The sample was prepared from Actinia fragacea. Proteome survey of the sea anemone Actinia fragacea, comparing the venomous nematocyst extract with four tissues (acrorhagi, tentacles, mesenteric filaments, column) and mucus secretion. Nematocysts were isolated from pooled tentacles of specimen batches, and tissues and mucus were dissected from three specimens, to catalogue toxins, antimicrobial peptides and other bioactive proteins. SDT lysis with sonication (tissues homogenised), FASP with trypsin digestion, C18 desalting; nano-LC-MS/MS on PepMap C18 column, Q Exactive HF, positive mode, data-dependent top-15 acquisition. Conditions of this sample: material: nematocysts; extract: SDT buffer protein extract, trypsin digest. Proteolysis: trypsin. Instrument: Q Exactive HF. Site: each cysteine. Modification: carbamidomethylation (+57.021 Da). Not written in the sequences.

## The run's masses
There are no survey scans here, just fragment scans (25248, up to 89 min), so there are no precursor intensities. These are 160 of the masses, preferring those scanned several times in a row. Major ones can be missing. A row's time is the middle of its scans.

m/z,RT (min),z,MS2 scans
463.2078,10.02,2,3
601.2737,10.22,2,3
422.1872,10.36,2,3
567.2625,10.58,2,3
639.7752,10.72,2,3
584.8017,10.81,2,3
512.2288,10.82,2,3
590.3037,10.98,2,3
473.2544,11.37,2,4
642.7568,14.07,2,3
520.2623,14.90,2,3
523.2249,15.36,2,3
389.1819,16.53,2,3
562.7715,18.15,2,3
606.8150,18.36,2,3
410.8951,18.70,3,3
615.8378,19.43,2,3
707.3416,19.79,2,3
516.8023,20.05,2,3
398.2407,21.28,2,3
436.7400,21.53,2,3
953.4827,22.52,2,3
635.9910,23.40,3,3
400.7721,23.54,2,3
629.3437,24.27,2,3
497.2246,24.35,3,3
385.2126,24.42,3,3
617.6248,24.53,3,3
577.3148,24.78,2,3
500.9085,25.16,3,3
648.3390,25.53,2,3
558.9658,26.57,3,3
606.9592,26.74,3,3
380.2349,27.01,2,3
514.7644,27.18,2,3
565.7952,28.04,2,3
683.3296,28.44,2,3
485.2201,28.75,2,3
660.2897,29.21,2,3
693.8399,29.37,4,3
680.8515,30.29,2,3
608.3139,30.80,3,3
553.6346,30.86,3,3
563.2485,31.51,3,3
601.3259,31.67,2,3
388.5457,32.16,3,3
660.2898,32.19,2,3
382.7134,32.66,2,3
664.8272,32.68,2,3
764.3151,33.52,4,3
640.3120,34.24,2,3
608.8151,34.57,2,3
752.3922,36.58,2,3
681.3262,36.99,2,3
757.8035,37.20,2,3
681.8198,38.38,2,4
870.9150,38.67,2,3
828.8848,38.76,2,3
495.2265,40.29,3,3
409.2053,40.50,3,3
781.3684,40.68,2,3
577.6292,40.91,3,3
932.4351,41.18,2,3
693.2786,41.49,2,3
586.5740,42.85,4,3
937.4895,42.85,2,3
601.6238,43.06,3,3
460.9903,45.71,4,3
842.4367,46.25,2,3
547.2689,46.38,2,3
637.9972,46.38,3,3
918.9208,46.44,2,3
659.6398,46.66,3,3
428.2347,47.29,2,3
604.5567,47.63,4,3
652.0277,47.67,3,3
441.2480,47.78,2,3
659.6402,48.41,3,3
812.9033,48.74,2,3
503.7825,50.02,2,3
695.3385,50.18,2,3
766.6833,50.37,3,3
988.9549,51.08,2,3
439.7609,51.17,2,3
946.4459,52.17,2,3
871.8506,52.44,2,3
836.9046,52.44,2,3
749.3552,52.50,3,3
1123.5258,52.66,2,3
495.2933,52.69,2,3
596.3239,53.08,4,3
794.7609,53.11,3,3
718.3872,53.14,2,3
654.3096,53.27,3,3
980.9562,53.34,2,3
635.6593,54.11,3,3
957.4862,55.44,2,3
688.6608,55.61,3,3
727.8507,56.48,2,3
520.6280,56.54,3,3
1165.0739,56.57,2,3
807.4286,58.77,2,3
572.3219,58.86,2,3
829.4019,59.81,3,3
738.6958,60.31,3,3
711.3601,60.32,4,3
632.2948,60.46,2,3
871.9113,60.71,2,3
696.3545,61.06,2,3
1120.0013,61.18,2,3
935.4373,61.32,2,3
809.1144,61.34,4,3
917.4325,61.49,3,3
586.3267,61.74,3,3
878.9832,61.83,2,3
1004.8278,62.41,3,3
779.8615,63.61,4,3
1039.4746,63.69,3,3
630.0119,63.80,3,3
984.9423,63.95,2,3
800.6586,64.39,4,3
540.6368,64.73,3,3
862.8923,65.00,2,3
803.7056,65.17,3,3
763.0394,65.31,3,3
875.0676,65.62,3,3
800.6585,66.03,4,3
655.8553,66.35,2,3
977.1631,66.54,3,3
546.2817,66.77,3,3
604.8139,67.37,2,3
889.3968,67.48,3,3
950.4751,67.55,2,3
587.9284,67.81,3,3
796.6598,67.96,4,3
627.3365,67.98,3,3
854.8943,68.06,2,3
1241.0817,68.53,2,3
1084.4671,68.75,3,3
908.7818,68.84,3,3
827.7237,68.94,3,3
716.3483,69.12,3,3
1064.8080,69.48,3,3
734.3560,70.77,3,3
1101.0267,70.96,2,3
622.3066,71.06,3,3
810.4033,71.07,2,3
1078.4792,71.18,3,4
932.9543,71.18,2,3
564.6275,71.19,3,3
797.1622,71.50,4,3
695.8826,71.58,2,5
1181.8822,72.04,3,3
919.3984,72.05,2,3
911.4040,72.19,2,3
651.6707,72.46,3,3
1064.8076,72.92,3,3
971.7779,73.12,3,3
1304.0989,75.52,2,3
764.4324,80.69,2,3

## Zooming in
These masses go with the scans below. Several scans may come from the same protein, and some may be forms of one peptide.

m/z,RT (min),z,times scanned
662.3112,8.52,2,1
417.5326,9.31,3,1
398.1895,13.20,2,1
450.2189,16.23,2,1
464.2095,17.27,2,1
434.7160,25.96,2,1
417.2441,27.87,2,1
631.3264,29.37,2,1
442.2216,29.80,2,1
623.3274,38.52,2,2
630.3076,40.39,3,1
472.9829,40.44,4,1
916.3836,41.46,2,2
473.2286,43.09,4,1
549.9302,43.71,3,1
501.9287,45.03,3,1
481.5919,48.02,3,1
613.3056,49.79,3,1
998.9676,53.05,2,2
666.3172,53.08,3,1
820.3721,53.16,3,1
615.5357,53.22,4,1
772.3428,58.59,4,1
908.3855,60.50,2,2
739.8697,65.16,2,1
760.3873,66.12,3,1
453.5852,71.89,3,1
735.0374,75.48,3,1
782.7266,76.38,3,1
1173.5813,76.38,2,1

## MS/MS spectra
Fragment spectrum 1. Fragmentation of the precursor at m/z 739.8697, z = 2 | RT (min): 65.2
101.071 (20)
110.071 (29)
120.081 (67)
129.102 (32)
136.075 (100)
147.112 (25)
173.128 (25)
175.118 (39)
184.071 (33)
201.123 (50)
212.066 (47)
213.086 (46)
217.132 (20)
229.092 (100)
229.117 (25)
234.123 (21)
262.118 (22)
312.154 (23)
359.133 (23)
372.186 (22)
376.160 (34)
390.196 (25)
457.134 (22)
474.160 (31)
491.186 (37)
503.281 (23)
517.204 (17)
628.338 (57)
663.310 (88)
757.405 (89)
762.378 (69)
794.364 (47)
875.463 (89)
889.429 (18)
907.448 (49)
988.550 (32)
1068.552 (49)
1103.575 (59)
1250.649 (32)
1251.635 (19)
Best match: NNFDILVCIQDK (0.99)
Protein: Golgi apparatus protein 1-like isoform X1 (LOC116292546, A0A6P8HIS0, Actinia tenebrosa)
Fragment assignments:
101.071  immonium Q
120.081  immonium F
129.102  y1-18
147.112  y1
201.123  int. DI-28
212.066  b2-17
229.092  b2
229.117  int. DI
234.123  int. NF-28
262.118  int. NF
359.133  b3-17
372.186  y3-18
376.160  b3
390.196  y3
474.160  b4-17
491.186  b4
503.281  y4
517.204  int. CIQD
663.310  y5
762.378  y6
875.463  y7
988.550  y8
1103.575  y9
1250.649  y10
Probably co-isolated: ELHAVEDIPFPDVPPEVTSK, charge 3, m/z 740.38; its peaks: y7 757.405, b7 794.364, b8 907.448, y10 1068.552

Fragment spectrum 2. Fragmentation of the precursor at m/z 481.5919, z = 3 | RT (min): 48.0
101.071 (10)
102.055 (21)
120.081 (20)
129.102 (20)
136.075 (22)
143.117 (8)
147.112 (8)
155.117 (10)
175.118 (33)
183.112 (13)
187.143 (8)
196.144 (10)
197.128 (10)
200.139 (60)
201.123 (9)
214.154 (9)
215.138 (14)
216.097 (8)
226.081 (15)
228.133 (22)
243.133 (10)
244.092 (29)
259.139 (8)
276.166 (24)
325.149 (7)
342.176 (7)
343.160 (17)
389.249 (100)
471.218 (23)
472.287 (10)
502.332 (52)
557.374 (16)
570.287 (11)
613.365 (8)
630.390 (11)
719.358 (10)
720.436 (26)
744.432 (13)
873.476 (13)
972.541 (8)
Best match: NINEVENQILTR (0.99)
Protein: Alpha-actinin-1-like (LOC116297027, A0A6P8HXB0, Actinia tenebrosa)
Fragment assignments:
101.071  immonium Q
102.055  immonium E
175.118  y1
187.143  int. LT-28
197.128  int. LT-18
200.139  a2
215.138  int. LT
216.097  int. NE-28
226.081  int. NE-18
228.133  b2
244.092  int. NE
259.139  y2-17
276.166  y2
325.149  b3-17
342.176  b3
343.160  int. NEV
389.249  y3
471.218  b4
502.332  y4
570.287  b5
613.365  y5-17
630.390  y5
744.432  y6
873.476  y7
972.541  y8

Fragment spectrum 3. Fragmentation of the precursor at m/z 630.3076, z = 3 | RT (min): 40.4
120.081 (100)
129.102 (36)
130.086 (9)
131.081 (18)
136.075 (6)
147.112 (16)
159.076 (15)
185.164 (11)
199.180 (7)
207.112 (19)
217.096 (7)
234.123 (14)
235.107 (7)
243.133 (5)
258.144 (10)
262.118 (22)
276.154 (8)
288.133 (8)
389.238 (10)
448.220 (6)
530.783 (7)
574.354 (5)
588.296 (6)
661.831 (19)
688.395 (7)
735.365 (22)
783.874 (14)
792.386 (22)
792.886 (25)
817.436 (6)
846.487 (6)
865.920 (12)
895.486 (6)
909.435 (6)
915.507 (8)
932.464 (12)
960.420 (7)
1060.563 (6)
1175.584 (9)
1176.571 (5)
Best match: ASFNFFDKDENGKLEK (0.99)
Protein: Alpha-actinin-1-like (LOC116297027, A0A6P8HXB0, Actinia tenebrosa)
Fragment assignments:
120.081  immonium F
129.102  y1-18
130.086  y1-17
131.081  a2
147.112  y1
159.076  b2
207.112  int. SF-28
217.096  int. SF-18
234.123  int. FN-28
235.107  int. SF
243.133  int. LE
258.144  y2-18
262.118  int. FN
276.154  y2
288.133  b3-18
389.238  y3
530.783  y9^2+
574.354  y5
588.296  y10^2+
661.831  y11^2+
688.395  y6
735.365  y12^2+
783.874  y13-17^2+
792.386  y13^2+
792.886  y13^2+ M+1
817.436  y7
865.920  y14^2+
909.435  y15^2+
932.464  y8
1060.563  y9
1175.584  y10

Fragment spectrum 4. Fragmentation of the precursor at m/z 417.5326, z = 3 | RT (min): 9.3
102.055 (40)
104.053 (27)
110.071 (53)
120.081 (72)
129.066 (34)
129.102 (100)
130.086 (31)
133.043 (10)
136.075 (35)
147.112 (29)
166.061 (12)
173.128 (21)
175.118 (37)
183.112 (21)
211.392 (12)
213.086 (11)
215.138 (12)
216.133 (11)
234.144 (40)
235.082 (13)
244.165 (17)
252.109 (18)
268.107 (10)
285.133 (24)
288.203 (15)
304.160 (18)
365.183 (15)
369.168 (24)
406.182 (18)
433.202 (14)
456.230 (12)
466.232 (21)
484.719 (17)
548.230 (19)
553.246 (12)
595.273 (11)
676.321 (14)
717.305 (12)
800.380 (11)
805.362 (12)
Best match: NHKFEETMSK (0.99)
Protein: Golgi apparatus protein 1-like isoform X1 (LOC116292546, A0A6P8HIS0, Actinia tenebrosa)
Fragment assignments:
102.055  immonium E
104.053  immonium M
110.071  immonium H
120.081  immonium F
129.102  y1-18
130.086  y1-17
147.112  y1
216.133  y2-18
234.144  y2
235.082  b2-17
252.109  b2
365.183  y3
466.232  y4
595.273  y5
Probably co-isolated: FHYEKDEER, charge 3, m/z 418.19; its peaks: y1 175.118, b2 285.133, y2 304.160, y3 433.202, y4 548.230, y5 676.321, y6 805.362

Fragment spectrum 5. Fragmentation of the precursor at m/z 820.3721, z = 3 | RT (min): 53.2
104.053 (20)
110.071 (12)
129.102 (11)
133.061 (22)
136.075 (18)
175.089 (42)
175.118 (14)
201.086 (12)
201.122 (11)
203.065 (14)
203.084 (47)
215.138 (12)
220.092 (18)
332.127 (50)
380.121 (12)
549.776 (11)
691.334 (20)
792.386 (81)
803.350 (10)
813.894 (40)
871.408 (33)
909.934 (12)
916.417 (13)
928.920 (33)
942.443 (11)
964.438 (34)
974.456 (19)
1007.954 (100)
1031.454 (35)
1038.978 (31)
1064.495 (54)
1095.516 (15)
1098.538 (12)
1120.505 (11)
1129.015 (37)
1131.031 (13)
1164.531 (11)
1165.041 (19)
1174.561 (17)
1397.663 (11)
Best match: MAELSADDYHLDRPLYYACR (0.99)
Protein: Golgi apparatus protein 1-like isoform X1 (LOC116292546, A0A6P8HIS0, Actinia tenebrosa)
Fragment assignments:
104.053  immonium M
110.071  immonium H
136.075  immonium Y
175.089  a2
175.118  y1
201.086  int. AE
201.122  int. LS
203.084  b2
332.127  b3
549.776  y8^2+
813.894  y12^2+
871.408  y13^2+
928.920  y14^2+
942.443  y7
964.438  y15^2+
1007.954  y16^2+
1064.495  y17^2+
1098.538  y8
1120.505  y18-17^2+
1129.015  y18^2+
1164.531  y19^2+
1165.041  y19^2+ M+1

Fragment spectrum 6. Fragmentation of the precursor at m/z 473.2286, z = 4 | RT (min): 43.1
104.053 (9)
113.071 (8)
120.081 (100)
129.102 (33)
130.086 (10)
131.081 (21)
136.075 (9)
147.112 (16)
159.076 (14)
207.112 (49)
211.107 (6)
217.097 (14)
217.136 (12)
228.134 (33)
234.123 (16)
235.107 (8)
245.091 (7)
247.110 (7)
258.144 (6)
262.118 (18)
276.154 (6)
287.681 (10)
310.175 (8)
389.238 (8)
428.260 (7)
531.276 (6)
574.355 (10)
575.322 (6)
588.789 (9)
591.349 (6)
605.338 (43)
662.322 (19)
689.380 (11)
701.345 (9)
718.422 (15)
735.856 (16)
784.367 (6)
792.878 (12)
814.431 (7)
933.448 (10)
Against scan 3, this peptide measures about 0.98 Da heavier. Recurring here: that scan's b2, y1, y2, y3 and y5. Shifted by that mass, divided by the ion's charge: scan 3's y6 to 689.380, y8 to 933.448, y9^2+ to 531.276, y10^2+ to 588.789, y11^2+ to 662.322.
Best match: ASFNFFDKDEN(+0.98)GKLEK (0.99)
Protein: Alpha-actinin-1-like (LOC116297027, A0A6P8HXB0, Actinia tenebrosa)
Fragment assignments:
120.081  immonium F
129.102  y1-18
130.086  y1-17
131.081  a2
147.112  y1
159.076  b2
207.112  int. SF-28
217.097  int. SF-18
234.123  int. FN-28
235.107  int. SF
258.144  y2-18
262.118  int. FN
276.154  y2
287.681  y5^2+
389.238  y3
531.276  y9^2+
574.355  y5
588.789  y10^2+
662.322  y11^2+
689.380  y6
735.856  y12^2+
784.367  y13-17^2+
792.878  y13^2+
933.448  y8

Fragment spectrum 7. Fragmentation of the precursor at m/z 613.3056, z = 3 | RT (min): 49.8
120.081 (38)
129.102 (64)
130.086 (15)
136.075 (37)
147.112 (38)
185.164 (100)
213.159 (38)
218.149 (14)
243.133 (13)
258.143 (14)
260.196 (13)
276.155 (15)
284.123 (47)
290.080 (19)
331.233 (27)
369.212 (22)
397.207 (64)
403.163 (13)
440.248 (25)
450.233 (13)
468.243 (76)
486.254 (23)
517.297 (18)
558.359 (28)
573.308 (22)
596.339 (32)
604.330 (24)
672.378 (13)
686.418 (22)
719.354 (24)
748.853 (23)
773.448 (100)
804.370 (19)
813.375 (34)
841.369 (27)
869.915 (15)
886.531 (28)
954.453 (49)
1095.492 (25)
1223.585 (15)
Best match: VLECLKDNFDSLQEK (0.99)
Protein: Golgi apparatus protein 1-like isoform X1 (LOC116292546, A0A6P8HIS0, Actinia tenebrosa)
Fragment assignments:
120.081  immonium F
129.102  y1-18
130.086  y1-17
147.112  y1
185.164  a2
213.159  b2
243.133  int. LE
258.143  y2-18
276.155  y2
290.080  int. EC
403.163  int. LEC
517.297  y4
604.330  y5
719.354  y6
748.853  y12^2+
804.370  y13-18^2+
813.375  y13^2+
869.915  y14^2+
1095.492  y9
1223.585  y10

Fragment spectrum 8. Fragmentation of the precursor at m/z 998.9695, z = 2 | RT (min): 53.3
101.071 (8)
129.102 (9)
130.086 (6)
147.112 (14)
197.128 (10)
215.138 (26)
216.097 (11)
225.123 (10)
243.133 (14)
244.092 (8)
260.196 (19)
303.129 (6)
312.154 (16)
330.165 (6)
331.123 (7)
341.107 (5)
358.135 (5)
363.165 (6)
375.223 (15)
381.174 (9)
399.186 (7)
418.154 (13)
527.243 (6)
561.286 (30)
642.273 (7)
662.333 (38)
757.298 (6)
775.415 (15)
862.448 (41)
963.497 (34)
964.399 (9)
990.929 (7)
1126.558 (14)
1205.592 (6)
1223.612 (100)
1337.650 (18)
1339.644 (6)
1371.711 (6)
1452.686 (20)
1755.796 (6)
Best match: Q(+0.98)LSSQDNPYTSLTGEDIK (0.99)
Protein: Alpha-actinin-1-like (LOC116297027, A0A6P8HXB0, Actinia tenebrosa)
Fragment assignments:
101.071  immonium Q
129.102  y1-18
130.086  y1-17
147.112  y1
215.138  a2
216.097  int. SQ
225.123  b2-18
243.133  b2
244.092  int. QD
260.196  y2
303.129  int. SSQ
312.154  b3-18
330.165  b3
331.123  int. SQD
358.135  int. QDN
375.223  y3
399.186  b4-18
418.154  int. SSQD
527.243  b5-18
561.286  y5
642.273  b6-18
662.333  y6
757.298  b7-17
775.415  y7
862.448  y8
963.497  y9
1126.558  y10
1205.592  y11-18
1223.612  y11
1337.650  y12
1452.686  y13

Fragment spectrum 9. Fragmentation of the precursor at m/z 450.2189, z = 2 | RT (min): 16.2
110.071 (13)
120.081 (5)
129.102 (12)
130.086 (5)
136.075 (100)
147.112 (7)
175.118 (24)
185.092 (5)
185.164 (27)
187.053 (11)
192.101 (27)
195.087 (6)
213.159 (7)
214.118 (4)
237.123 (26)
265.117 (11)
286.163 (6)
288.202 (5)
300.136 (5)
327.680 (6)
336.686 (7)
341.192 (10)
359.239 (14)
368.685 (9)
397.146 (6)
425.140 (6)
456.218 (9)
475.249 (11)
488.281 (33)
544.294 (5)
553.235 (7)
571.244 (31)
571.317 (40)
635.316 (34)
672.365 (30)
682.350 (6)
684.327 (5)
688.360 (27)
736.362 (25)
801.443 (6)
Best match: YTM(+15.99)EALR (0.99)
Protein: Alpha-actinin-1-like (LOC116297027, A0A6P8HXB0, Actinia tenebrosa)
Fragment assignments:
136.075  immonium Y
175.118  y1
237.123  a2
265.117  b2
288.202  y2
336.686  y6-64^2+
359.239  y3
368.685  y6^2+
488.281  y4
571.317  y5-64
635.316  y5
672.365  y6-64
736.362  y6

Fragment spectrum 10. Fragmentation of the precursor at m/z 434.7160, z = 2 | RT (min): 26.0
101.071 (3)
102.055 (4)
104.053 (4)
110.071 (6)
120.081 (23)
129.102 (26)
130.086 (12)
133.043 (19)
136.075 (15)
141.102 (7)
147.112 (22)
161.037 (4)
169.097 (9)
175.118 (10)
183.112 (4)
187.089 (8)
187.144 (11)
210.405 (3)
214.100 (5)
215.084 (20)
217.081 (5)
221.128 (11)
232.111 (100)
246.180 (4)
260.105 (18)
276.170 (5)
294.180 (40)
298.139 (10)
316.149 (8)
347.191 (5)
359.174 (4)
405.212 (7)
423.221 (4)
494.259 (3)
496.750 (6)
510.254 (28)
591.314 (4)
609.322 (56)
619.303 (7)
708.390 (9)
Best match: CVVSEFK (0.99)
Protein: Mammalian ependymin-related protein 1-like (LOC116299581, A0A6P8I695, Actinia tenebrosa)
Fragment assignments:
102.055  immonium E
120.081  immonium F
129.102  y1-18
130.086  y1-17
133.043  a1
147.112  y1
217.081  int. SE
232.111  a2
260.105  b2
276.170  y2-18
294.180  y2
298.139  int. VSE-18
316.149  int. VSE
359.174  b3
405.212  y3-18
423.221  y3
510.254  y4
591.314  y5-18
609.322  y5
708.390  y6

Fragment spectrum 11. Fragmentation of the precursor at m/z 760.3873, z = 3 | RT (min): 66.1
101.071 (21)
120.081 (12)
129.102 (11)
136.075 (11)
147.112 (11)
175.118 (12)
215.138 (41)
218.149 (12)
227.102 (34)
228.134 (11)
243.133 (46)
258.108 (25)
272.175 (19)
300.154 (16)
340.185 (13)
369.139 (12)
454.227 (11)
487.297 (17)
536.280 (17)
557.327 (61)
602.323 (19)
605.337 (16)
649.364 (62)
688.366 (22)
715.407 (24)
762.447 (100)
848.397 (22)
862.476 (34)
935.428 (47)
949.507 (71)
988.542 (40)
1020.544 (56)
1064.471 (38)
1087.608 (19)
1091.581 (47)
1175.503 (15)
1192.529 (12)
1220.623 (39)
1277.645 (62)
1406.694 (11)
Best match: ALDVHLIPEVQESCMPELAK (0.99)
Protein: Golgi apparatus protein 1-like isoform X1 (LOC116292546, A0A6P8HIS0, Actinia tenebrosa)
Fragment assignments:
101.071  immonium Q
129.102  y1-18
147.112  y1
215.138  int. EL-28
218.149  y2
227.102  int. PE
228.134  int. VQ
243.133  int. EL
258.108  int. QE
300.154  b3
340.185  int. IPE
454.227  int. PEVQ
536.280  b5
557.327  y5
649.364  b6
688.366  y6
762.447  b7
848.397  y7
935.428  y8
988.542  b9
1064.471  y9
1087.608  b10
1175.503  y10-17
1192.529  y10

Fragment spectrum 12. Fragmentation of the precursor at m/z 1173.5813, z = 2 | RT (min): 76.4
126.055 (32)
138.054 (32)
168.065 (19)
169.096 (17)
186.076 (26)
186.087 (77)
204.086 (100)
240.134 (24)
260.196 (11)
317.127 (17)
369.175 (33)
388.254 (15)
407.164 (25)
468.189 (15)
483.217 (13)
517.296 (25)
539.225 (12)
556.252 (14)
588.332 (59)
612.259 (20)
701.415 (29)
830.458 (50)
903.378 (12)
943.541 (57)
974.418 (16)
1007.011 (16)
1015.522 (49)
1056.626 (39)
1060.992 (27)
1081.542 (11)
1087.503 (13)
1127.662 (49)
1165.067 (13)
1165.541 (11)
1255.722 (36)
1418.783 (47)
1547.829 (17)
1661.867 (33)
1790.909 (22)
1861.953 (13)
Best match: ANMPAAENEYQAIIEIAEQIK (0.99)
Protein: Alpha-actinin-1-like (LOC116297027, A0A6P8HXB0, Actinia tenebrosa)
Fragment assignments:
169.096  int. PA
186.087  b2
240.134  int. PAA
260.196  y2
317.127  b3
369.175  int. PAAE
388.254  y3
468.189  b5-17
483.217  int. PAAEN
517.296  y4
539.225  b6-17
556.252  b6
588.332  y5
612.259  int. PAAENE
701.415  y6
830.458  y7
943.541  y8
1007.011  y18-17^2+
1015.522  y18^2+
1056.626  y9
1127.662  y10
1165.067  precursor-17^2+
1255.722  y11
1418.783  y12
1547.829  y13
1661.867  y14
1790.909  y15
1861.953  y16

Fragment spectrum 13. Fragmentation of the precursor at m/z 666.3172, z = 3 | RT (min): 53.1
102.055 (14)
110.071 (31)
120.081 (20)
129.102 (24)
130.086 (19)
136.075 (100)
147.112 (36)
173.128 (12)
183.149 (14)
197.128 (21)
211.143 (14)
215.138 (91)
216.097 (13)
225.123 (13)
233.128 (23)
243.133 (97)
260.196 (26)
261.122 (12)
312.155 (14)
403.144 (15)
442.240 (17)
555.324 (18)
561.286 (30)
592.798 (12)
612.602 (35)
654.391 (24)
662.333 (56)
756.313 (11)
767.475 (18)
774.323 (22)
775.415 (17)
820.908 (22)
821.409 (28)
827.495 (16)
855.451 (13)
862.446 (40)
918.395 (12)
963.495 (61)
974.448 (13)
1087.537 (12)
Same neutral mass as scan 8, in a different charge state and at about the same time. Recurring here: scan 8's b2, y1, y2, y5, y6, y7, y8 and y9.
Best match: Q(+0.98)LSSQDNPYTSLTGEDIK (0.80); or QLSSQDN(+0.98)PYTSLTGEDIK (0.15)
These differ only in where the modification sits.
Protein: Alpha-actinin-1-like (LOC116297027, A0A6P8HXB0, Actinia tenebrosa)
Fragment assignments (best match):
102.055  a1
129.102  y1-18
130.086  y1-17
136.075  immonium Y
147.112  y1
215.138  a2
216.097  int. SQ
225.123  b2-18
233.128  int. PY-28
243.133  b2
260.196  y2
261.122  int. PY
312.155  b3-18
403.144  int. TGED
561.286  y5
662.333  y6
756.313  b7-18
774.323  b7
775.415  y7
862.446  y8
963.495  y9

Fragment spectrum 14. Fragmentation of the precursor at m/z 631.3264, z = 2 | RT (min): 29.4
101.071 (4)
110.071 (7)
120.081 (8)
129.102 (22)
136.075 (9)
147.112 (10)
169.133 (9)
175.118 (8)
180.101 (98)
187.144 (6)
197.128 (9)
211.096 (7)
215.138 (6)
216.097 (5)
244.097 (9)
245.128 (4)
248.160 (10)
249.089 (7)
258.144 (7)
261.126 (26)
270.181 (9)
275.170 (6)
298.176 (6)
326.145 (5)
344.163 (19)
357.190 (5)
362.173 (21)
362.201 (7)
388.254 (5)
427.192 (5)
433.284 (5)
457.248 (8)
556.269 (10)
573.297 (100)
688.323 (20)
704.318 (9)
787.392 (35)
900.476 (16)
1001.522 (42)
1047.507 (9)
Best match: LM(+15.99)TIVDPNNTK (0.99)
Protein: Alpha-actinin-1-like (LOC116297027, A0A6P8HXB0, Actinia tenebrosa)
Fragment assignments:
129.102  y1-18
147.112  y1
187.144  int. TI-28
197.128  b2-64
215.138  int. TI
216.097  int. NT
248.160  y2
249.089  int. M(+15.99)T
261.126  b2
298.176  b3-64
326.145  int. PNN
344.163  b3-18
362.173  b3
362.201  y3
427.192  int. PNNT
457.248  b4-18
556.269  y5-17
573.297  y5
688.323  y6
787.392  y7
900.476  y8
1001.522  y9

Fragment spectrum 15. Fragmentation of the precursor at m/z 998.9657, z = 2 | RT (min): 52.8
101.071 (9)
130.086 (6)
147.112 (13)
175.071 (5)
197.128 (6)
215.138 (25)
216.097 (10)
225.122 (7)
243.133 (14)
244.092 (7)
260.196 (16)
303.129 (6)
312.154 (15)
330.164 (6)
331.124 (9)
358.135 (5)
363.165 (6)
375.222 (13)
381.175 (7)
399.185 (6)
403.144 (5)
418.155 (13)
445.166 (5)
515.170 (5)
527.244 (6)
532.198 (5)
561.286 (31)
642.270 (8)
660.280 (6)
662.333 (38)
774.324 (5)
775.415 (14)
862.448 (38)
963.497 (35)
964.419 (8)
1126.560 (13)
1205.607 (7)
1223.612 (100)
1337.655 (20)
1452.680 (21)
The same precursor as scan 8. The peaks in common include that scan's y6, y7, y8, y9, y10, y11, y12 and y13.
Best match: Q(+0.98)LSSQDNPYTSLTGEDIK (0.99)
Protein: Alpha-actinin-1-like (LOC116297027, A0A6P8HXB0, Actinia tenebrosa)
Fragment assignments:
101.071  immonium Q
130.086  y1-17
147.112  y1
175.071  int. SS
215.138  a2
216.097  int. SQ
225.122  b2-18
243.133  b2
244.092  int. QD
260.196  y2
303.129  int. SSQ
312.154  b3-18
330.164  b3
331.124  int. SQD
358.135  int. QDN
375.222  y3
399.185  b4-18
403.144  int. TGED
418.155  int. SSQD
445.166  int. SQDN
527.244  b5-18
561.286  y5
642.270  b6-18
660.280  b6
662.333  y6
774.324  b7
775.415  y7
862.448  y8
963.497  y9
1126.560  y10
1205.607  y11-18
1223.612  y11
1337.655  y12
1452.680  y13

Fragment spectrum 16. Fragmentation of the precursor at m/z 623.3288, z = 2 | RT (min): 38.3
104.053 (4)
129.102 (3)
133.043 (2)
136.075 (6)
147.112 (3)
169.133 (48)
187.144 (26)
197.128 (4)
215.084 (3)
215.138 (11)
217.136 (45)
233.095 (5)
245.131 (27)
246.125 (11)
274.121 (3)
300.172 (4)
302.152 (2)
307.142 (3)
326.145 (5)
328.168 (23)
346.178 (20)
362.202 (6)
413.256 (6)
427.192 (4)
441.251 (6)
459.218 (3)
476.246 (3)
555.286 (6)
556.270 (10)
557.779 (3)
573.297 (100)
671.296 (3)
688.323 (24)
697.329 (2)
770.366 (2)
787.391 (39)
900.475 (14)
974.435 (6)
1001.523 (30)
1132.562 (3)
Compared with scan 14, this peptide measures about 16.00 Da lighter. The peaks in common include scan 14's y1, y3, y5, y6, y7, y8 and y9. Shifted by that mass: that scan's b2 to 245.131, b3 to 346.178.
Best match: LMTIVDPNNTK (0.99)
Protein: Alpha-actinin-1-like (LOC116297027, A0A6P8HXB0, Actinia tenebrosa)
Fragment assignments:
104.053  immonium M
129.102  y1-18
147.112  y1
187.144  int. TI-28
197.128  int. TI-18
215.084  int. MT-18
215.138  int. TI
217.136  a2
233.095  int. MT
245.131  b2
326.145  int. PNN
328.168  b3-18
346.178  b3
362.202  y3
427.192  int. PNNT
441.251  b4-18
459.218  y4-17
476.246  y4
555.286  y5-18
556.270  y5-17
557.779  y10-18^2+
573.297  y5
671.296  y6-17
688.323  y6
770.366  y7-17
787.391  y7
900.475  y8
1001.523  y9
1132.562  y10

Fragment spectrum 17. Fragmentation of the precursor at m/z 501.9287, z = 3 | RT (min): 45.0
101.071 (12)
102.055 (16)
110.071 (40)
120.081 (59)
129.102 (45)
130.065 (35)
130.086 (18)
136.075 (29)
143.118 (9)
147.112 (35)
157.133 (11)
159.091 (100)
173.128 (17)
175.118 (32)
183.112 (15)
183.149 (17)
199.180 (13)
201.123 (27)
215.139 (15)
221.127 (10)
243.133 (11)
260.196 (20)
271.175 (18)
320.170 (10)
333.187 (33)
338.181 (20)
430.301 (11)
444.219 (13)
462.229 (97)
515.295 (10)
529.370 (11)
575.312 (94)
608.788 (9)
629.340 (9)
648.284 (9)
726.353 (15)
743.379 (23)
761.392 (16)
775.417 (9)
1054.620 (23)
Best match: KAAPFNNWLESAR (0.99)
Protein: Alpha-actinin-1-like (LOC116297027, A0A6P8HXB0, Actinia tenebrosa)
Fragment assignments:
102.055  immonium E
120.081  immonium F
159.091  immonium W
175.118  y1
183.112  b2-17
215.139  int. LE-28
243.133  int. LE
271.175  b3
333.187  y3
444.219  y4-18
462.229  y4
515.295  b5
575.312  y5
608.788  y10-17^2+
629.340  b6
726.353  b7-17
743.379  b7
761.392  y6

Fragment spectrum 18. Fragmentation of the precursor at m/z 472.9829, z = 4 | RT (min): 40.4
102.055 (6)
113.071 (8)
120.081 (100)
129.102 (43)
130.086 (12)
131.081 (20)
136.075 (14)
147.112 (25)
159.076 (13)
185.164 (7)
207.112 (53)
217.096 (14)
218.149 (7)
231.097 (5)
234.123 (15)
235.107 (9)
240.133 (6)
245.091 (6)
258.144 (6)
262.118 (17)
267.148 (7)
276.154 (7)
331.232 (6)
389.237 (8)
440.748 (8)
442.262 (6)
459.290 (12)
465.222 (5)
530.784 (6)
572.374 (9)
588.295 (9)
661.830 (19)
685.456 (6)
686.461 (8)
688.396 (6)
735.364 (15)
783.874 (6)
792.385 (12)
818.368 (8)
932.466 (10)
The same neutral mass as scan 3, at another charge and at about the same time. The peaks in common include scan 3's y3, y6, y8, y9^2+, y10^2+, y11^2+, y12^2+ and y13^2+.
Best match: ASFNFFDKDENGKLEK (0.99)
Protein: Alpha-actinin-1-like (LOC116297027, A0A6P8HXB0, Actinia tenebrosa)
Fragment assignments:
102.055  immonium E
120.081  immonium F
129.102  y1-18
130.086  y1-17
131.081  a2
147.112  y1
159.076  b2
207.112  int. SF-28
217.096  int. SF-18
234.123  int. FN-28
235.107  int. SF
258.144  y2-18
262.118  int. FN
276.154  y2
389.237  y3
530.784  y9^2+
588.295  y10^2+
661.830  y11^2+
688.396  y6
735.364  y12^2+
783.874  y13-17^2+
792.385  y13^2+
932.466  y8

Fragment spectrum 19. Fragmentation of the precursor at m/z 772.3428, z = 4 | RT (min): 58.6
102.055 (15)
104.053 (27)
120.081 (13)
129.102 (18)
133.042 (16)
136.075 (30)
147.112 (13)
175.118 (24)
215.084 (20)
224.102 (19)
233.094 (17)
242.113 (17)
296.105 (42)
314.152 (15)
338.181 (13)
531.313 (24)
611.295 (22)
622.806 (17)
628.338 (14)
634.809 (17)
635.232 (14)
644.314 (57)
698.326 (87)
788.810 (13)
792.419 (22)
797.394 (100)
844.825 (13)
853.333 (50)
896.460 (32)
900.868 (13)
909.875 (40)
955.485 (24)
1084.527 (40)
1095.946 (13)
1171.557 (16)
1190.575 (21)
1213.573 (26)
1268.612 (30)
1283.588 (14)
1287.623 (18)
Best match: EHCHAPAWNQESDELPTGMVVSCLYR (0.90)
Protein: Golgi apparatus protein 1-like isoform X1 (LOC116292546, A0A6P8HIS0, Actinia tenebrosa)
Fragment assignments:
102.055  a1
104.053  immonium M
133.042  immonium C(cam)
136.075  immonium Y
175.118  y1
338.181  y2
611.295  y4
635.232  b5
698.326  y5
797.394  y6
896.460  y7
1084.527  y9
1095.946  b19^2+

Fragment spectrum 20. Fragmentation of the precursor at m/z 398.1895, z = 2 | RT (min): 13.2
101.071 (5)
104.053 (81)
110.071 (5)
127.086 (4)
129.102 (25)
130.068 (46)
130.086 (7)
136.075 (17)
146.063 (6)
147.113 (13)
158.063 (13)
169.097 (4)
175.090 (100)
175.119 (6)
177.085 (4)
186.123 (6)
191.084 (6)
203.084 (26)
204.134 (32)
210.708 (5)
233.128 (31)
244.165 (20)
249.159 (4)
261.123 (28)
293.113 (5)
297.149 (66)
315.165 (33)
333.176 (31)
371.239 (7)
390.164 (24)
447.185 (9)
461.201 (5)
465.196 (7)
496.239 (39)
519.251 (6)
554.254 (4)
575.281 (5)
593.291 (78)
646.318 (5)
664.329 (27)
Best match: MAPYEGK (0.99)
Protein: Alpha-actinin-1-like (LOC116297027, A0A6P8HXB0, Actinia tenebrosa)
Fragment assignments:
104.053  immonium M
129.102  y1-18
130.086  y1-17
136.075  immonium Y
147.113  y1
169.097  int. AP
175.090  a2
186.123  y2-18
203.084  b2
204.134  y2
233.128  int. PY-28
261.123  int. PY
293.113  int. YE
297.149  y5^2+
315.165  y3-18
333.176  y3
390.164  int. PYE
447.185  int. PYEG
461.201  int. APYE
496.239  y4
575.281  y5-18
593.291  y5
646.318  y6-18
664.329  y6

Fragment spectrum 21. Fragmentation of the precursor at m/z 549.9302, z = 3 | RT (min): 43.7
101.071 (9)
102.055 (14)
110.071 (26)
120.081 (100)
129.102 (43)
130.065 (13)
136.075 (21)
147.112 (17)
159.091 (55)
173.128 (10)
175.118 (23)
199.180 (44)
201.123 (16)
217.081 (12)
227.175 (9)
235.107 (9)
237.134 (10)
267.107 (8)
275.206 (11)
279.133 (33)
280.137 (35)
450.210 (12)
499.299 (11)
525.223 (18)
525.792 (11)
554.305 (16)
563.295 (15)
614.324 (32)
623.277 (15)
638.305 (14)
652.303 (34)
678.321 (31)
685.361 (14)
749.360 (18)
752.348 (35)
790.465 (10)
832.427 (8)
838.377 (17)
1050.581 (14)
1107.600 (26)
Best match: VHACGLNFADLM(+15.99)QR (0.99)
Protein: Synaptic vesicle membrane protein VAT-1 homolog (LOC116295166, A0A6P8I1L8, Actinia tenebrosa)
Fragment assignments:
101.071  immonium Q
110.071  immonium H
120.081  immonium F
175.118  y1
237.134  b2
450.210  y3
499.299  y4-64
525.223  b5
563.295  y4
614.324  y5-64
638.305  b6
678.321  y5
685.361  y6-64
749.360  y6
752.348  b7
832.427  y7-64

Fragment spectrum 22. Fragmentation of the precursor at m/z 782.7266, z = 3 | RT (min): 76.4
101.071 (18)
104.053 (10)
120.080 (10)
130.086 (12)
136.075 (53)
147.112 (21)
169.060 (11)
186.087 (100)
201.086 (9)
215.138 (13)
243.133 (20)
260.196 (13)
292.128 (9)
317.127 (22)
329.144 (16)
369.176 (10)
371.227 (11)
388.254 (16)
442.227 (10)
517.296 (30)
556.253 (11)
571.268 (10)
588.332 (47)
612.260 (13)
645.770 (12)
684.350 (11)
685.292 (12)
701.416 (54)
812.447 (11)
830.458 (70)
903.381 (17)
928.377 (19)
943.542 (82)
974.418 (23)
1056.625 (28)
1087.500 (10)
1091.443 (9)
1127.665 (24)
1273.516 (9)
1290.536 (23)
The same neutral mass as scan 12, in a different charge state and at about the same time. Shared peaks include scan 12's y3, y4, y5, y6, y7, y8, y9 and y10.
Best match: ANMPAAENEYQAIIEIAEQIK (0.99)
Protein: Alpha-actinin-1-like (LOC116297027, A0A6P8HXB0, Actinia tenebrosa)
Fragment assignments:
101.071  immonium Q
104.053  immonium M
130.086  y1-17
136.075  immonium Y
147.112  y1
169.060  b2-17
186.087  b2
201.086  int. AE
215.138  int. IE-28
243.133  int. IE
260.196  y2
292.128  int. YQ
317.127  b3
329.144  int. AEQ
369.176  int. PAAE
371.227  y3-17
388.254  y3
442.227  int. IAEQ
517.296  y4
556.253  b6
588.332  y5
612.260  int. PAAENE
685.292  b7
701.416  y6
812.447  y7-18
830.458  y7
928.377  b9
943.542  y8
1056.625  y9
1091.443  b10
1127.665  y10
1273.516  b12-17
1290.536  b12

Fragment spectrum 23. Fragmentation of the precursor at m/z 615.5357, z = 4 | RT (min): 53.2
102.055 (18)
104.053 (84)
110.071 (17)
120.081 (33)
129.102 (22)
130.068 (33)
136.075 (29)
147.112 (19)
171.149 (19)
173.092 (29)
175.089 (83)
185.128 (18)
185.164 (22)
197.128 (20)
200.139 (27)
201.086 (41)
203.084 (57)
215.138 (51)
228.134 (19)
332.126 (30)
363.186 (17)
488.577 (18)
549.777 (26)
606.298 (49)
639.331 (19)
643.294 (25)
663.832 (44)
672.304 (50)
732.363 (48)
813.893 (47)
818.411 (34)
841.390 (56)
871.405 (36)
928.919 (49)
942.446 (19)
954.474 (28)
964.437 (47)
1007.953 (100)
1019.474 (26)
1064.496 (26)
The same neutral mass as scan 5, at another charge and at about the same time. Recurring here: scan 5's y7, y8^2+, y12^2+, y13^2+, y14^2+, y15^2+, y16^2+ and y17^2+.
Best match: MAELSADDYHLDRPLYYACR (0.99)
Protein: Golgi apparatus protein 1-like isoform X1 (LOC116292546, A0A6P8HIS0, Actinia tenebrosa)
Fragment assignments:
102.055  immonium E
104.053  immonium M
110.071  immonium H
136.075  immonium Y
173.092  int. AE-28
175.089  a2
201.086  int. AE
203.084  b2
332.126  b3
488.577  y11^3+
549.777  y8^2+
643.294  y15^3+
663.832  y10^2+
672.304  y16^3+
732.363  y11^2+
813.893  y12^2+
871.405  y13^2+
928.919  y14^2+
942.446  y7
964.437  y15^2+
1007.953  y16^2+
1064.496  y17^2+

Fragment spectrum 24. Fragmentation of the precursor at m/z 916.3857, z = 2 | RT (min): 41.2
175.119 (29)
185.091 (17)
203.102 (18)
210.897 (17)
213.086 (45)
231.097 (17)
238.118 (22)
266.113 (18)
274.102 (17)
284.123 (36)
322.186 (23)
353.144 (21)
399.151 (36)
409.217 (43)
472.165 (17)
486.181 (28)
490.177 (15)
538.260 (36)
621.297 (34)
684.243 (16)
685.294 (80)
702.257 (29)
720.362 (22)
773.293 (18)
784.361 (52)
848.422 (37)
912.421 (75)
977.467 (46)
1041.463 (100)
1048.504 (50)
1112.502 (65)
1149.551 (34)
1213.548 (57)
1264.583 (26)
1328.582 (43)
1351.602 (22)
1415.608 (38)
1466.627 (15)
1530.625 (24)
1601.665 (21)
Best match: ETADSDTAEQVM(+15.99)ESFR (0.99)
Protein: Alpha-actinin-1-like (LOC116297027, A0A6P8HXB0, Actinia tenebrosa)
Fragment assignments:
175.119  y1
203.102  a2
213.086  b2-18
231.097  b2
274.102  int. ADS
284.123  b3-18
322.186  y2
399.151  b4-18
409.217  y3
486.181  b5-18
538.260  y4
621.297  y5-64
685.294  y5
702.257  b7-18
720.362  y6-64
773.293  b8-18
784.361  y6
848.422  y7-64
912.421  y7
977.467  y8-64
1041.463  y8
1048.504  y9-64
1112.502  y9
1149.551  y10-64
1213.548  y10
1264.583  y11-64
1328.582  y11
1351.602  y12-64
1415.608  y12
1466.627  y13-64
1530.625  y13
1601.665  y14

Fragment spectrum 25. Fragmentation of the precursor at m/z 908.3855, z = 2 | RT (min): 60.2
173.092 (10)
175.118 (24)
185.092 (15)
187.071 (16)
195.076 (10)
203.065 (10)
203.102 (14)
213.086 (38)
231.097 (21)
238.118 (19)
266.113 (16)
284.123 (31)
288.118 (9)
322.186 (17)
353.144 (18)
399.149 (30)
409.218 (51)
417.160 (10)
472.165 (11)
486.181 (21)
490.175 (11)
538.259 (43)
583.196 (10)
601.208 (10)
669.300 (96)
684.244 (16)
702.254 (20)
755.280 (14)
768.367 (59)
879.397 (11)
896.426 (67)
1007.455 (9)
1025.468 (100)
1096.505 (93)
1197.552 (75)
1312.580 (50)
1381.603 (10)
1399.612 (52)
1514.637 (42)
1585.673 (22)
Against scan 24, the neutral mass is about 16.00 Da lighter. The peaks in common include that scan's b2, y1, y2, y3 and y4. Shifted by that mass: that scan's y5 to 669.300, y6 to 768.367, y7 to 896.426, y8 to 1025.468, y9 to 1096.505.
Best match: ETADSDTAEQVMESFR (0.99)
Protein: Alpha-actinin-1-like (LOC116297027, A0A6P8HXB0, Actinia tenebrosa)
Fragment assignments:
173.092  int. TA
175.118  y1
187.071  int. AD
203.065  int. DS
203.102  a2
213.086  b2-18
231.097  b2
284.123  b3-18
288.118  int. TAD
322.186  y2
399.149  b4-18
409.218  y3
417.160  b4
486.181  b5-18
538.259  y4
601.208  b6-18
669.300  y5
702.254  b7-18
768.367  y6
879.397  y7-17
896.426  y7
1007.455  y8-18
1025.468  y8
1096.505  y9
1197.552  y10
1312.580  y11
1381.603  y12-18
1399.612  y12
1514.637  y13
1585.673  y14

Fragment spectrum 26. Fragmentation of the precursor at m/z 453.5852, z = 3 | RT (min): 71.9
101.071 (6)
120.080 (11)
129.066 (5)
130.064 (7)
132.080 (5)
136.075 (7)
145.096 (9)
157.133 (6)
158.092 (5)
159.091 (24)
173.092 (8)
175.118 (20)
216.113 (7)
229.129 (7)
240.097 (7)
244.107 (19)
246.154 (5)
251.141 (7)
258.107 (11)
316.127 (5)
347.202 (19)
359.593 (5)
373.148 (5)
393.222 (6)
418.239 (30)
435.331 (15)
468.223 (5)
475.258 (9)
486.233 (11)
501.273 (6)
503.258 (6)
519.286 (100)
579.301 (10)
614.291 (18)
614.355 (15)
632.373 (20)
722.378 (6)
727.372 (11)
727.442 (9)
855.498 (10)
Best match: IGWEQLLTATAR (0.99)
Protein: Alpha-actinin-1-like (LOC116297027, A0A6P8HXB0, Actinia tenebrosa)
Fragment assignments:
101.071  immonium Q
145.096  int. TA-28
158.092  y1-17
159.091  immonium W
173.092  int. TA
175.118  y1
216.113  int. GW-28
229.129  y2-17
240.097  int. EQ-18
244.107  int. GW
246.154  y2
251.141  y5-18^2+
258.107  int. EQ
316.127  int. WE
347.202  y3
373.148  int. GWE
418.239  y4
468.223  b4-18
486.233  b4
501.273  y5-18
519.286  y5
614.291  b5
614.355  y6-18
632.373  y6
727.372  b6
727.442  y7-18
855.498  y8-18

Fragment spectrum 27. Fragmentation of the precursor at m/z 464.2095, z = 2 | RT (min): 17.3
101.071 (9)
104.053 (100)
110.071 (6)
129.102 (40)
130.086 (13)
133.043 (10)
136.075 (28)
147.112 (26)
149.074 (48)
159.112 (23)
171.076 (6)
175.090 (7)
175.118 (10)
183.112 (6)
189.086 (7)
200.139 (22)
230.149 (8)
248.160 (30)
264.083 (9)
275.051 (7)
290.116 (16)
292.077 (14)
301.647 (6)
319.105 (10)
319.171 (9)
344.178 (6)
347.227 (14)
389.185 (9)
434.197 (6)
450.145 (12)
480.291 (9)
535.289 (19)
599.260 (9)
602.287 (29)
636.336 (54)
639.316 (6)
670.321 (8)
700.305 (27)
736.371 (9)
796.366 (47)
Best match: MCTGMVTK (0.99)
Protein: Golgi apparatus protein 1-like isoform X1 (LOC116292546, A0A6P8HIS0, Actinia tenebrosa)
Fragment assignments:
104.053  immonium M
129.102  y1-18
130.086  y1-17
133.043  immonium C(cam)
147.112  y1
230.149  y2-18
248.160  y2
264.083  a2
290.116  int. TGM
292.077  b2
319.105  int. CTG
347.227  y3
389.185  int. TGMV
450.145  b4
535.289  y5
636.336  y6
796.366  y7

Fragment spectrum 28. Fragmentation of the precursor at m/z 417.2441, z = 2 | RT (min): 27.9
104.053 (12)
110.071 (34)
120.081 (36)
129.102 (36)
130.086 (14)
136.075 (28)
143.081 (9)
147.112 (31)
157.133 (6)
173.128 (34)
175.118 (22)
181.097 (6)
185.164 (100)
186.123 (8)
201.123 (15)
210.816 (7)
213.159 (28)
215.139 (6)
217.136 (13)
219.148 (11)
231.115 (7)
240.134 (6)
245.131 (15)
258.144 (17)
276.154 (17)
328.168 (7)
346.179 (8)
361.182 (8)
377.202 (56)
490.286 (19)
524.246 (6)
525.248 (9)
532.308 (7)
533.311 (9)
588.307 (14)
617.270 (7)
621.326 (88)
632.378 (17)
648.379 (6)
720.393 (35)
Best match: IVMITEK (0.99)
Protein: Tumor protein p63-regulated gene 1-like protein isoform X1 (LOC116298775, A0A6P8I792, Actinia tenebrosa)
Fragment assignments:
104.053  immonium M
129.102  y1-18
130.086  y1-17
147.112  y1
185.164  a2
213.159  b2
215.139  int. IT
217.136  int. MI-28
231.115  int. VM
245.131  int. MI
258.144  y2-18
276.154  y2
328.168  int. MIT-18
346.179  int. MIT
377.202  y3
490.286  y4
621.326  y5
720.393  y6

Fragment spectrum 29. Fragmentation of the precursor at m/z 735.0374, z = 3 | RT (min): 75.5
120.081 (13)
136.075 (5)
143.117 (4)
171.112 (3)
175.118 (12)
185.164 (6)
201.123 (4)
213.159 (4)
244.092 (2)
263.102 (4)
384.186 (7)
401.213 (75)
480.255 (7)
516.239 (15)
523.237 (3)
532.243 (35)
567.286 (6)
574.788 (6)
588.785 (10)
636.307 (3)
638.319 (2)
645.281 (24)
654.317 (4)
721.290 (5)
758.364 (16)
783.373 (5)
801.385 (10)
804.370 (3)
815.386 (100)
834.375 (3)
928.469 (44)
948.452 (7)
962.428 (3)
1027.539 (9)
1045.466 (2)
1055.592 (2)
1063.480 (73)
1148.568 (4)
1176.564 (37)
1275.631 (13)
Best match: TGAIHSSFFDIVLGIEDPER (0.99)
Protein: Mammalian ependymin-related protein 1-like (LOC116299581, A0A6P8I695, Actinia tenebrosa)
Fragment assignments:
120.081  immonium F
143.117  int. LG-28
171.112  int. LG
175.118  y1
185.164  int. IV-28
213.159  int. IV
263.102  int. FD
384.186  y3-17
401.213  y3
480.255  b5
516.239  y4
523.237  b10-18^2+
532.243  b10^2+
567.286  b6
588.785  b11^2+
636.307  b7-18
638.319  b12^2+
645.281  y5
654.317  b7
758.364  y6
783.373  b8-18
801.385  b8
815.386  y7
928.469  y8
948.452  b9
1027.539  y9
1045.466  b10-18
1063.480  b10
1148.568  a11
1176.564  b11
1275.631  b12

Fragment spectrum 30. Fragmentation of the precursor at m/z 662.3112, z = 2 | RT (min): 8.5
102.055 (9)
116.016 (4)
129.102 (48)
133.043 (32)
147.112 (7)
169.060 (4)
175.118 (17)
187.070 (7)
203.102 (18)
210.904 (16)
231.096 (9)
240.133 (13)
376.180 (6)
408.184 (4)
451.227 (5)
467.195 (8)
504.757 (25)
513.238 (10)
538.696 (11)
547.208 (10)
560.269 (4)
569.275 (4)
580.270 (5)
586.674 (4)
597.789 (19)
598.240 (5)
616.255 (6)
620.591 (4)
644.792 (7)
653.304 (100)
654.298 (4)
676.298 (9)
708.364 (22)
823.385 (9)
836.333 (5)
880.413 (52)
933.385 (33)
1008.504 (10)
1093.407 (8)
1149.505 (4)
Best match: EGEKGDKEFER (0.99)
Protein: Alpha-actinin-1-like (LOC116297027, A0A6P8HXB0, Actinia tenebrosa)
Fragment assignments:
102.055  a1
169.060  b2-18
175.118  y1
187.070  b2
451.227  y3
504.757  y8^2+
560.269  y9-18^2+
569.275  y9^2+
580.270  y4
597.789  y10^2+
598.240  b6-18
616.255  b6
653.304  precursor-18^2+
708.364  y5
823.385  y6
880.413  y7
1008.504  y8
1149.505  b10
Probably co-isolated: TECPCYHNDK, charge 2, m/z 662.26; its peaks: y1 147.112, b2 231.096, y3 376.180, y4 513.238, y5 676.298, y6 836.333, y7 933.385, y8 1093.407

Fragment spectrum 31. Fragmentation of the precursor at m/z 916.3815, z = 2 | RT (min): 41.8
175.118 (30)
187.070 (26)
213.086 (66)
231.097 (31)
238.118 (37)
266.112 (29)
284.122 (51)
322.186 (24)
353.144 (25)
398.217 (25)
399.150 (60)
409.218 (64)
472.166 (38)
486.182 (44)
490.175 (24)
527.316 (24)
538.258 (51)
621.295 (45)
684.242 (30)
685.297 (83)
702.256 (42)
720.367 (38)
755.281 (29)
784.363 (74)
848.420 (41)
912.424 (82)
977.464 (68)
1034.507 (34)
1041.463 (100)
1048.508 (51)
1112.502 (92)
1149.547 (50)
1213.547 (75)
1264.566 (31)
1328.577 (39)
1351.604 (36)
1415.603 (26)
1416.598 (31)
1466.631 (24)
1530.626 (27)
The same precursor as scan 24. The peaks in common include that scan's y6, y7, y8, y9, y10, y11, y12 and y13.
Best match: ETADSDTAEQVM(+15.99)ESFR (0.90)
Protein: Alpha-actinin-1-like (LOC116297027, A0A6P8HXB0, Actinia tenebrosa)
Fragment assignments:
175.118  y1
187.070  int. AD
213.086  b2-18
231.097  b2
284.122  b3-18
322.186  y2
399.150  b4-18
409.218  y3
486.182  b5-18
538.258  y4
621.295  y5-64
685.297  y5
702.256  b7-18
720.367  y6-64
784.363  y6
848.420  y7-64
912.424  y7
977.464  y8-64
1041.463  y8
1048.508  y9-64
1112.502  y9
1149.547  y10-64
1213.547  y10
1328.577  y11
1351.604  y12-64
1415.603  y12
1416.598  y12 M+1
1466.631  y13-64
1530.626  y13

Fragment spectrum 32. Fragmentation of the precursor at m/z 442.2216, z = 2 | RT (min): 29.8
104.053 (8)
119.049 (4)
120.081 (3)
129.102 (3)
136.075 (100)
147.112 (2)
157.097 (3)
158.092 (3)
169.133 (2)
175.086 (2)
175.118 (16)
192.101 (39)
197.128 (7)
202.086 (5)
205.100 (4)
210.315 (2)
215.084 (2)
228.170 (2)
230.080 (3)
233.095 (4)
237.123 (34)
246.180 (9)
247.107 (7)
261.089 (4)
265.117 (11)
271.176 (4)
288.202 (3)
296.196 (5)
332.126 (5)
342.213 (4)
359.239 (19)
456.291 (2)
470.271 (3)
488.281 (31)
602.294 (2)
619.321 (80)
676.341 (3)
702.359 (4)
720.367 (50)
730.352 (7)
Compared with scan 9, the neutral mass is about 15.99 Da lighter. Recurring here: that scan's b2, y1, y2, y3 and y4. Moved by the same mass: scan 9's y5 to 619.321, y6 to 720.367.
Best match: YTMEALR (0.99)
Protein: Alpha-actinin-1-like (LOC116297027, A0A6P8HXB0, Actinia tenebrosa)
Fragment assignments:
104.053  immonium M
136.075  immonium Y
158.092  y1-17
175.118  y1
205.100  int. TM-28
215.084  int. TM-18
233.095  int. TM
237.123  a2
247.107  b2-18
261.089  int. ME
265.117  b2
271.176  y2-17
288.202  y2
332.126  int. MEA
342.213  y3-17
359.239  y3
470.271  y4-18
488.281  y4
602.294  y5-17
619.321  y5
702.359  y6-18
720.367  y6

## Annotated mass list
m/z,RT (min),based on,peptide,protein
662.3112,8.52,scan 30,EGEKGDKEFER,Alpha-actinin-1-like (A0A6P8HXB0)
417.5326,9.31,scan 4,NHKFEETMSK,Golgi apparatus protein 1-like isoform X1 (A0A6P8HIS0)
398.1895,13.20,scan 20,MAPYEGK,Alpha-actinin-1-like (A0A6P8HXB0)
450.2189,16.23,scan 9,YTM(+15.99)EALR,Alpha-actinin-1-like (A0A6P8HXB0)
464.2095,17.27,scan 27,MCTGMVTK,Golgi apparatus protein 1-like isoform X1 (A0A6P8HIS0)
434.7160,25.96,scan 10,CVVSEFK,Mammalian ependymin-related protein 1-like (A0A6P8I695)
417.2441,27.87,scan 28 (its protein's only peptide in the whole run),IVMITEK,Tumor protein p63-regulated gene 1-like protein isoform X1 (A0A6P8I792) (rests on one peptide)
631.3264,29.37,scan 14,LM(+15.99)TIVDPNNTK,Alpha-actinin-1-like (A0A6P8HXB0)
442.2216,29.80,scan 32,YTMEALR,Alpha-actinin-1-like (A0A6P8HXB0)
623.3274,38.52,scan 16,LMTIVDPNNTK,Alpha-actinin-1-like (A0A6P8HXB0)
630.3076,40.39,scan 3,ASFNFFDKDENGKLEK,Alpha-actinin-1-like (A0A6P8HXB0)
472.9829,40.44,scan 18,ASFNFFDKDENGKLEK,Alpha-actinin-1-like (A0A6P8HXB0)
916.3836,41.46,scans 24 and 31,ETADSDTAEQVM(+15.99)ESFR,Alpha-actinin-1-like (A0A6P8HXB0)
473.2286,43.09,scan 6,ASFNFFDKDEN(+0.98)GKLEK,Alpha-actinin-1-like (A0A6P8HXB0)
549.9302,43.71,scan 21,VHACGLNFADLM(+15.99)QR,Synaptic vesicle membrane protein VAT-1 homolog (A0A6P8I1L8)
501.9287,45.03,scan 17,KAAPFNNWLESAR,Alpha-actinin-1-like (A0A6P8HXB0)
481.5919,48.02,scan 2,NINEVENQILTR,Alpha-actinin-1-like (A0A6P8HXB0)
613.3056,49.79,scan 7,VLECLKDNFDSLQEK,Golgi apparatus protein 1-like isoform X1 (A0A6P8HIS0)
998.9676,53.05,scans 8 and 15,Q(+0.98)LSSQDNPYTSLTGEDIK,Alpha-actinin-1-like (A0A6P8HXB0)
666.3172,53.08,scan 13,Q(+0.98)LSSQDNPYTSLTGEDIK (site uncertain),Alpha-actinin-1-like (A0A6P8HXB0)
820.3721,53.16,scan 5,MAELSADDYHLDRPLYYACR,Golgi apparatus protein 1-like isoform X1 (A0A6P8HIS0)
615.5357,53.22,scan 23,MAELSADDYHLDRPLYYACR,Golgi apparatus protein 1-like isoform X1 (A0A6P8HIS0)
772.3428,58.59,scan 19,EHCHAPAWNQESDELPTGMVVSCLYR,Golgi apparatus protein 1-like isoform X1 (A0A6P8HIS0)
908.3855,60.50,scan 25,ETADSDTAEQVMESFR,Alpha-actinin-1-like (A0A6P8HXB0)
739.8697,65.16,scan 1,NNFDILVCIQDK,Golgi apparatus protein 1-like isoform X1 (A0A6P8HIS0)
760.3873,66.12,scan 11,ALDVHLIPEVQESCMPELAK,Golgi apparatus protein 1-like isoform X1 (A0A6P8HIS0)
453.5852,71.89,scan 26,IGWEQLLTATAR,Alpha-actinin-1-like (A0A6P8HXB0)
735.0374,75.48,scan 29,TGAIHSSFFDIVLGIEDPER,Mammalian ependymin-related protein 1-like (A0A6P8I695)
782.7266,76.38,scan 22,ANMPAAENEYQAIIEIAEQIK,Alpha-actinin-1-like (A0A6P8HXB0)
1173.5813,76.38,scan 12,ANMPAAENEYQAIIEIAEQIK,Alpha-actinin-1-like (A0A6P8HXB0)

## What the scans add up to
- Scans 1, 4, 5, 7, 11, 19, 23 and 27: 7 peptides of Golgi apparatus protein 1-like isoform X1 (LOC116292546, A0A6P8HIS0, Actinia tenebrosa). These scans cover residues 117-128, 275-294, 317-326, 553-578, 602-621, 671-678 and 818-832 of its 1141 residues.
- Scans 2, 3, 6, 8, 9, 12, 13, 14, 15, 16, 17, 18, 20, 22, 24, 25, 26, 30, 31 and 32: 11 peptides of Alpha-actinin-1-like (LOC116297027, A0A6P8HXB0, Actinia tenebrosa). These scans cover residues 512-524, 551-589, 696-726, 741-756, 772-793, 807-822 and 852-858 of its 880 residues.
- Scans 10 and 29: 2 peptides of Mammalian ependymin-related protein 1-like (LOC116299581, A0A6P8I695, Actinia tenebrosa). These scans cover residues 96-102 and 170-189 of its 209 residues.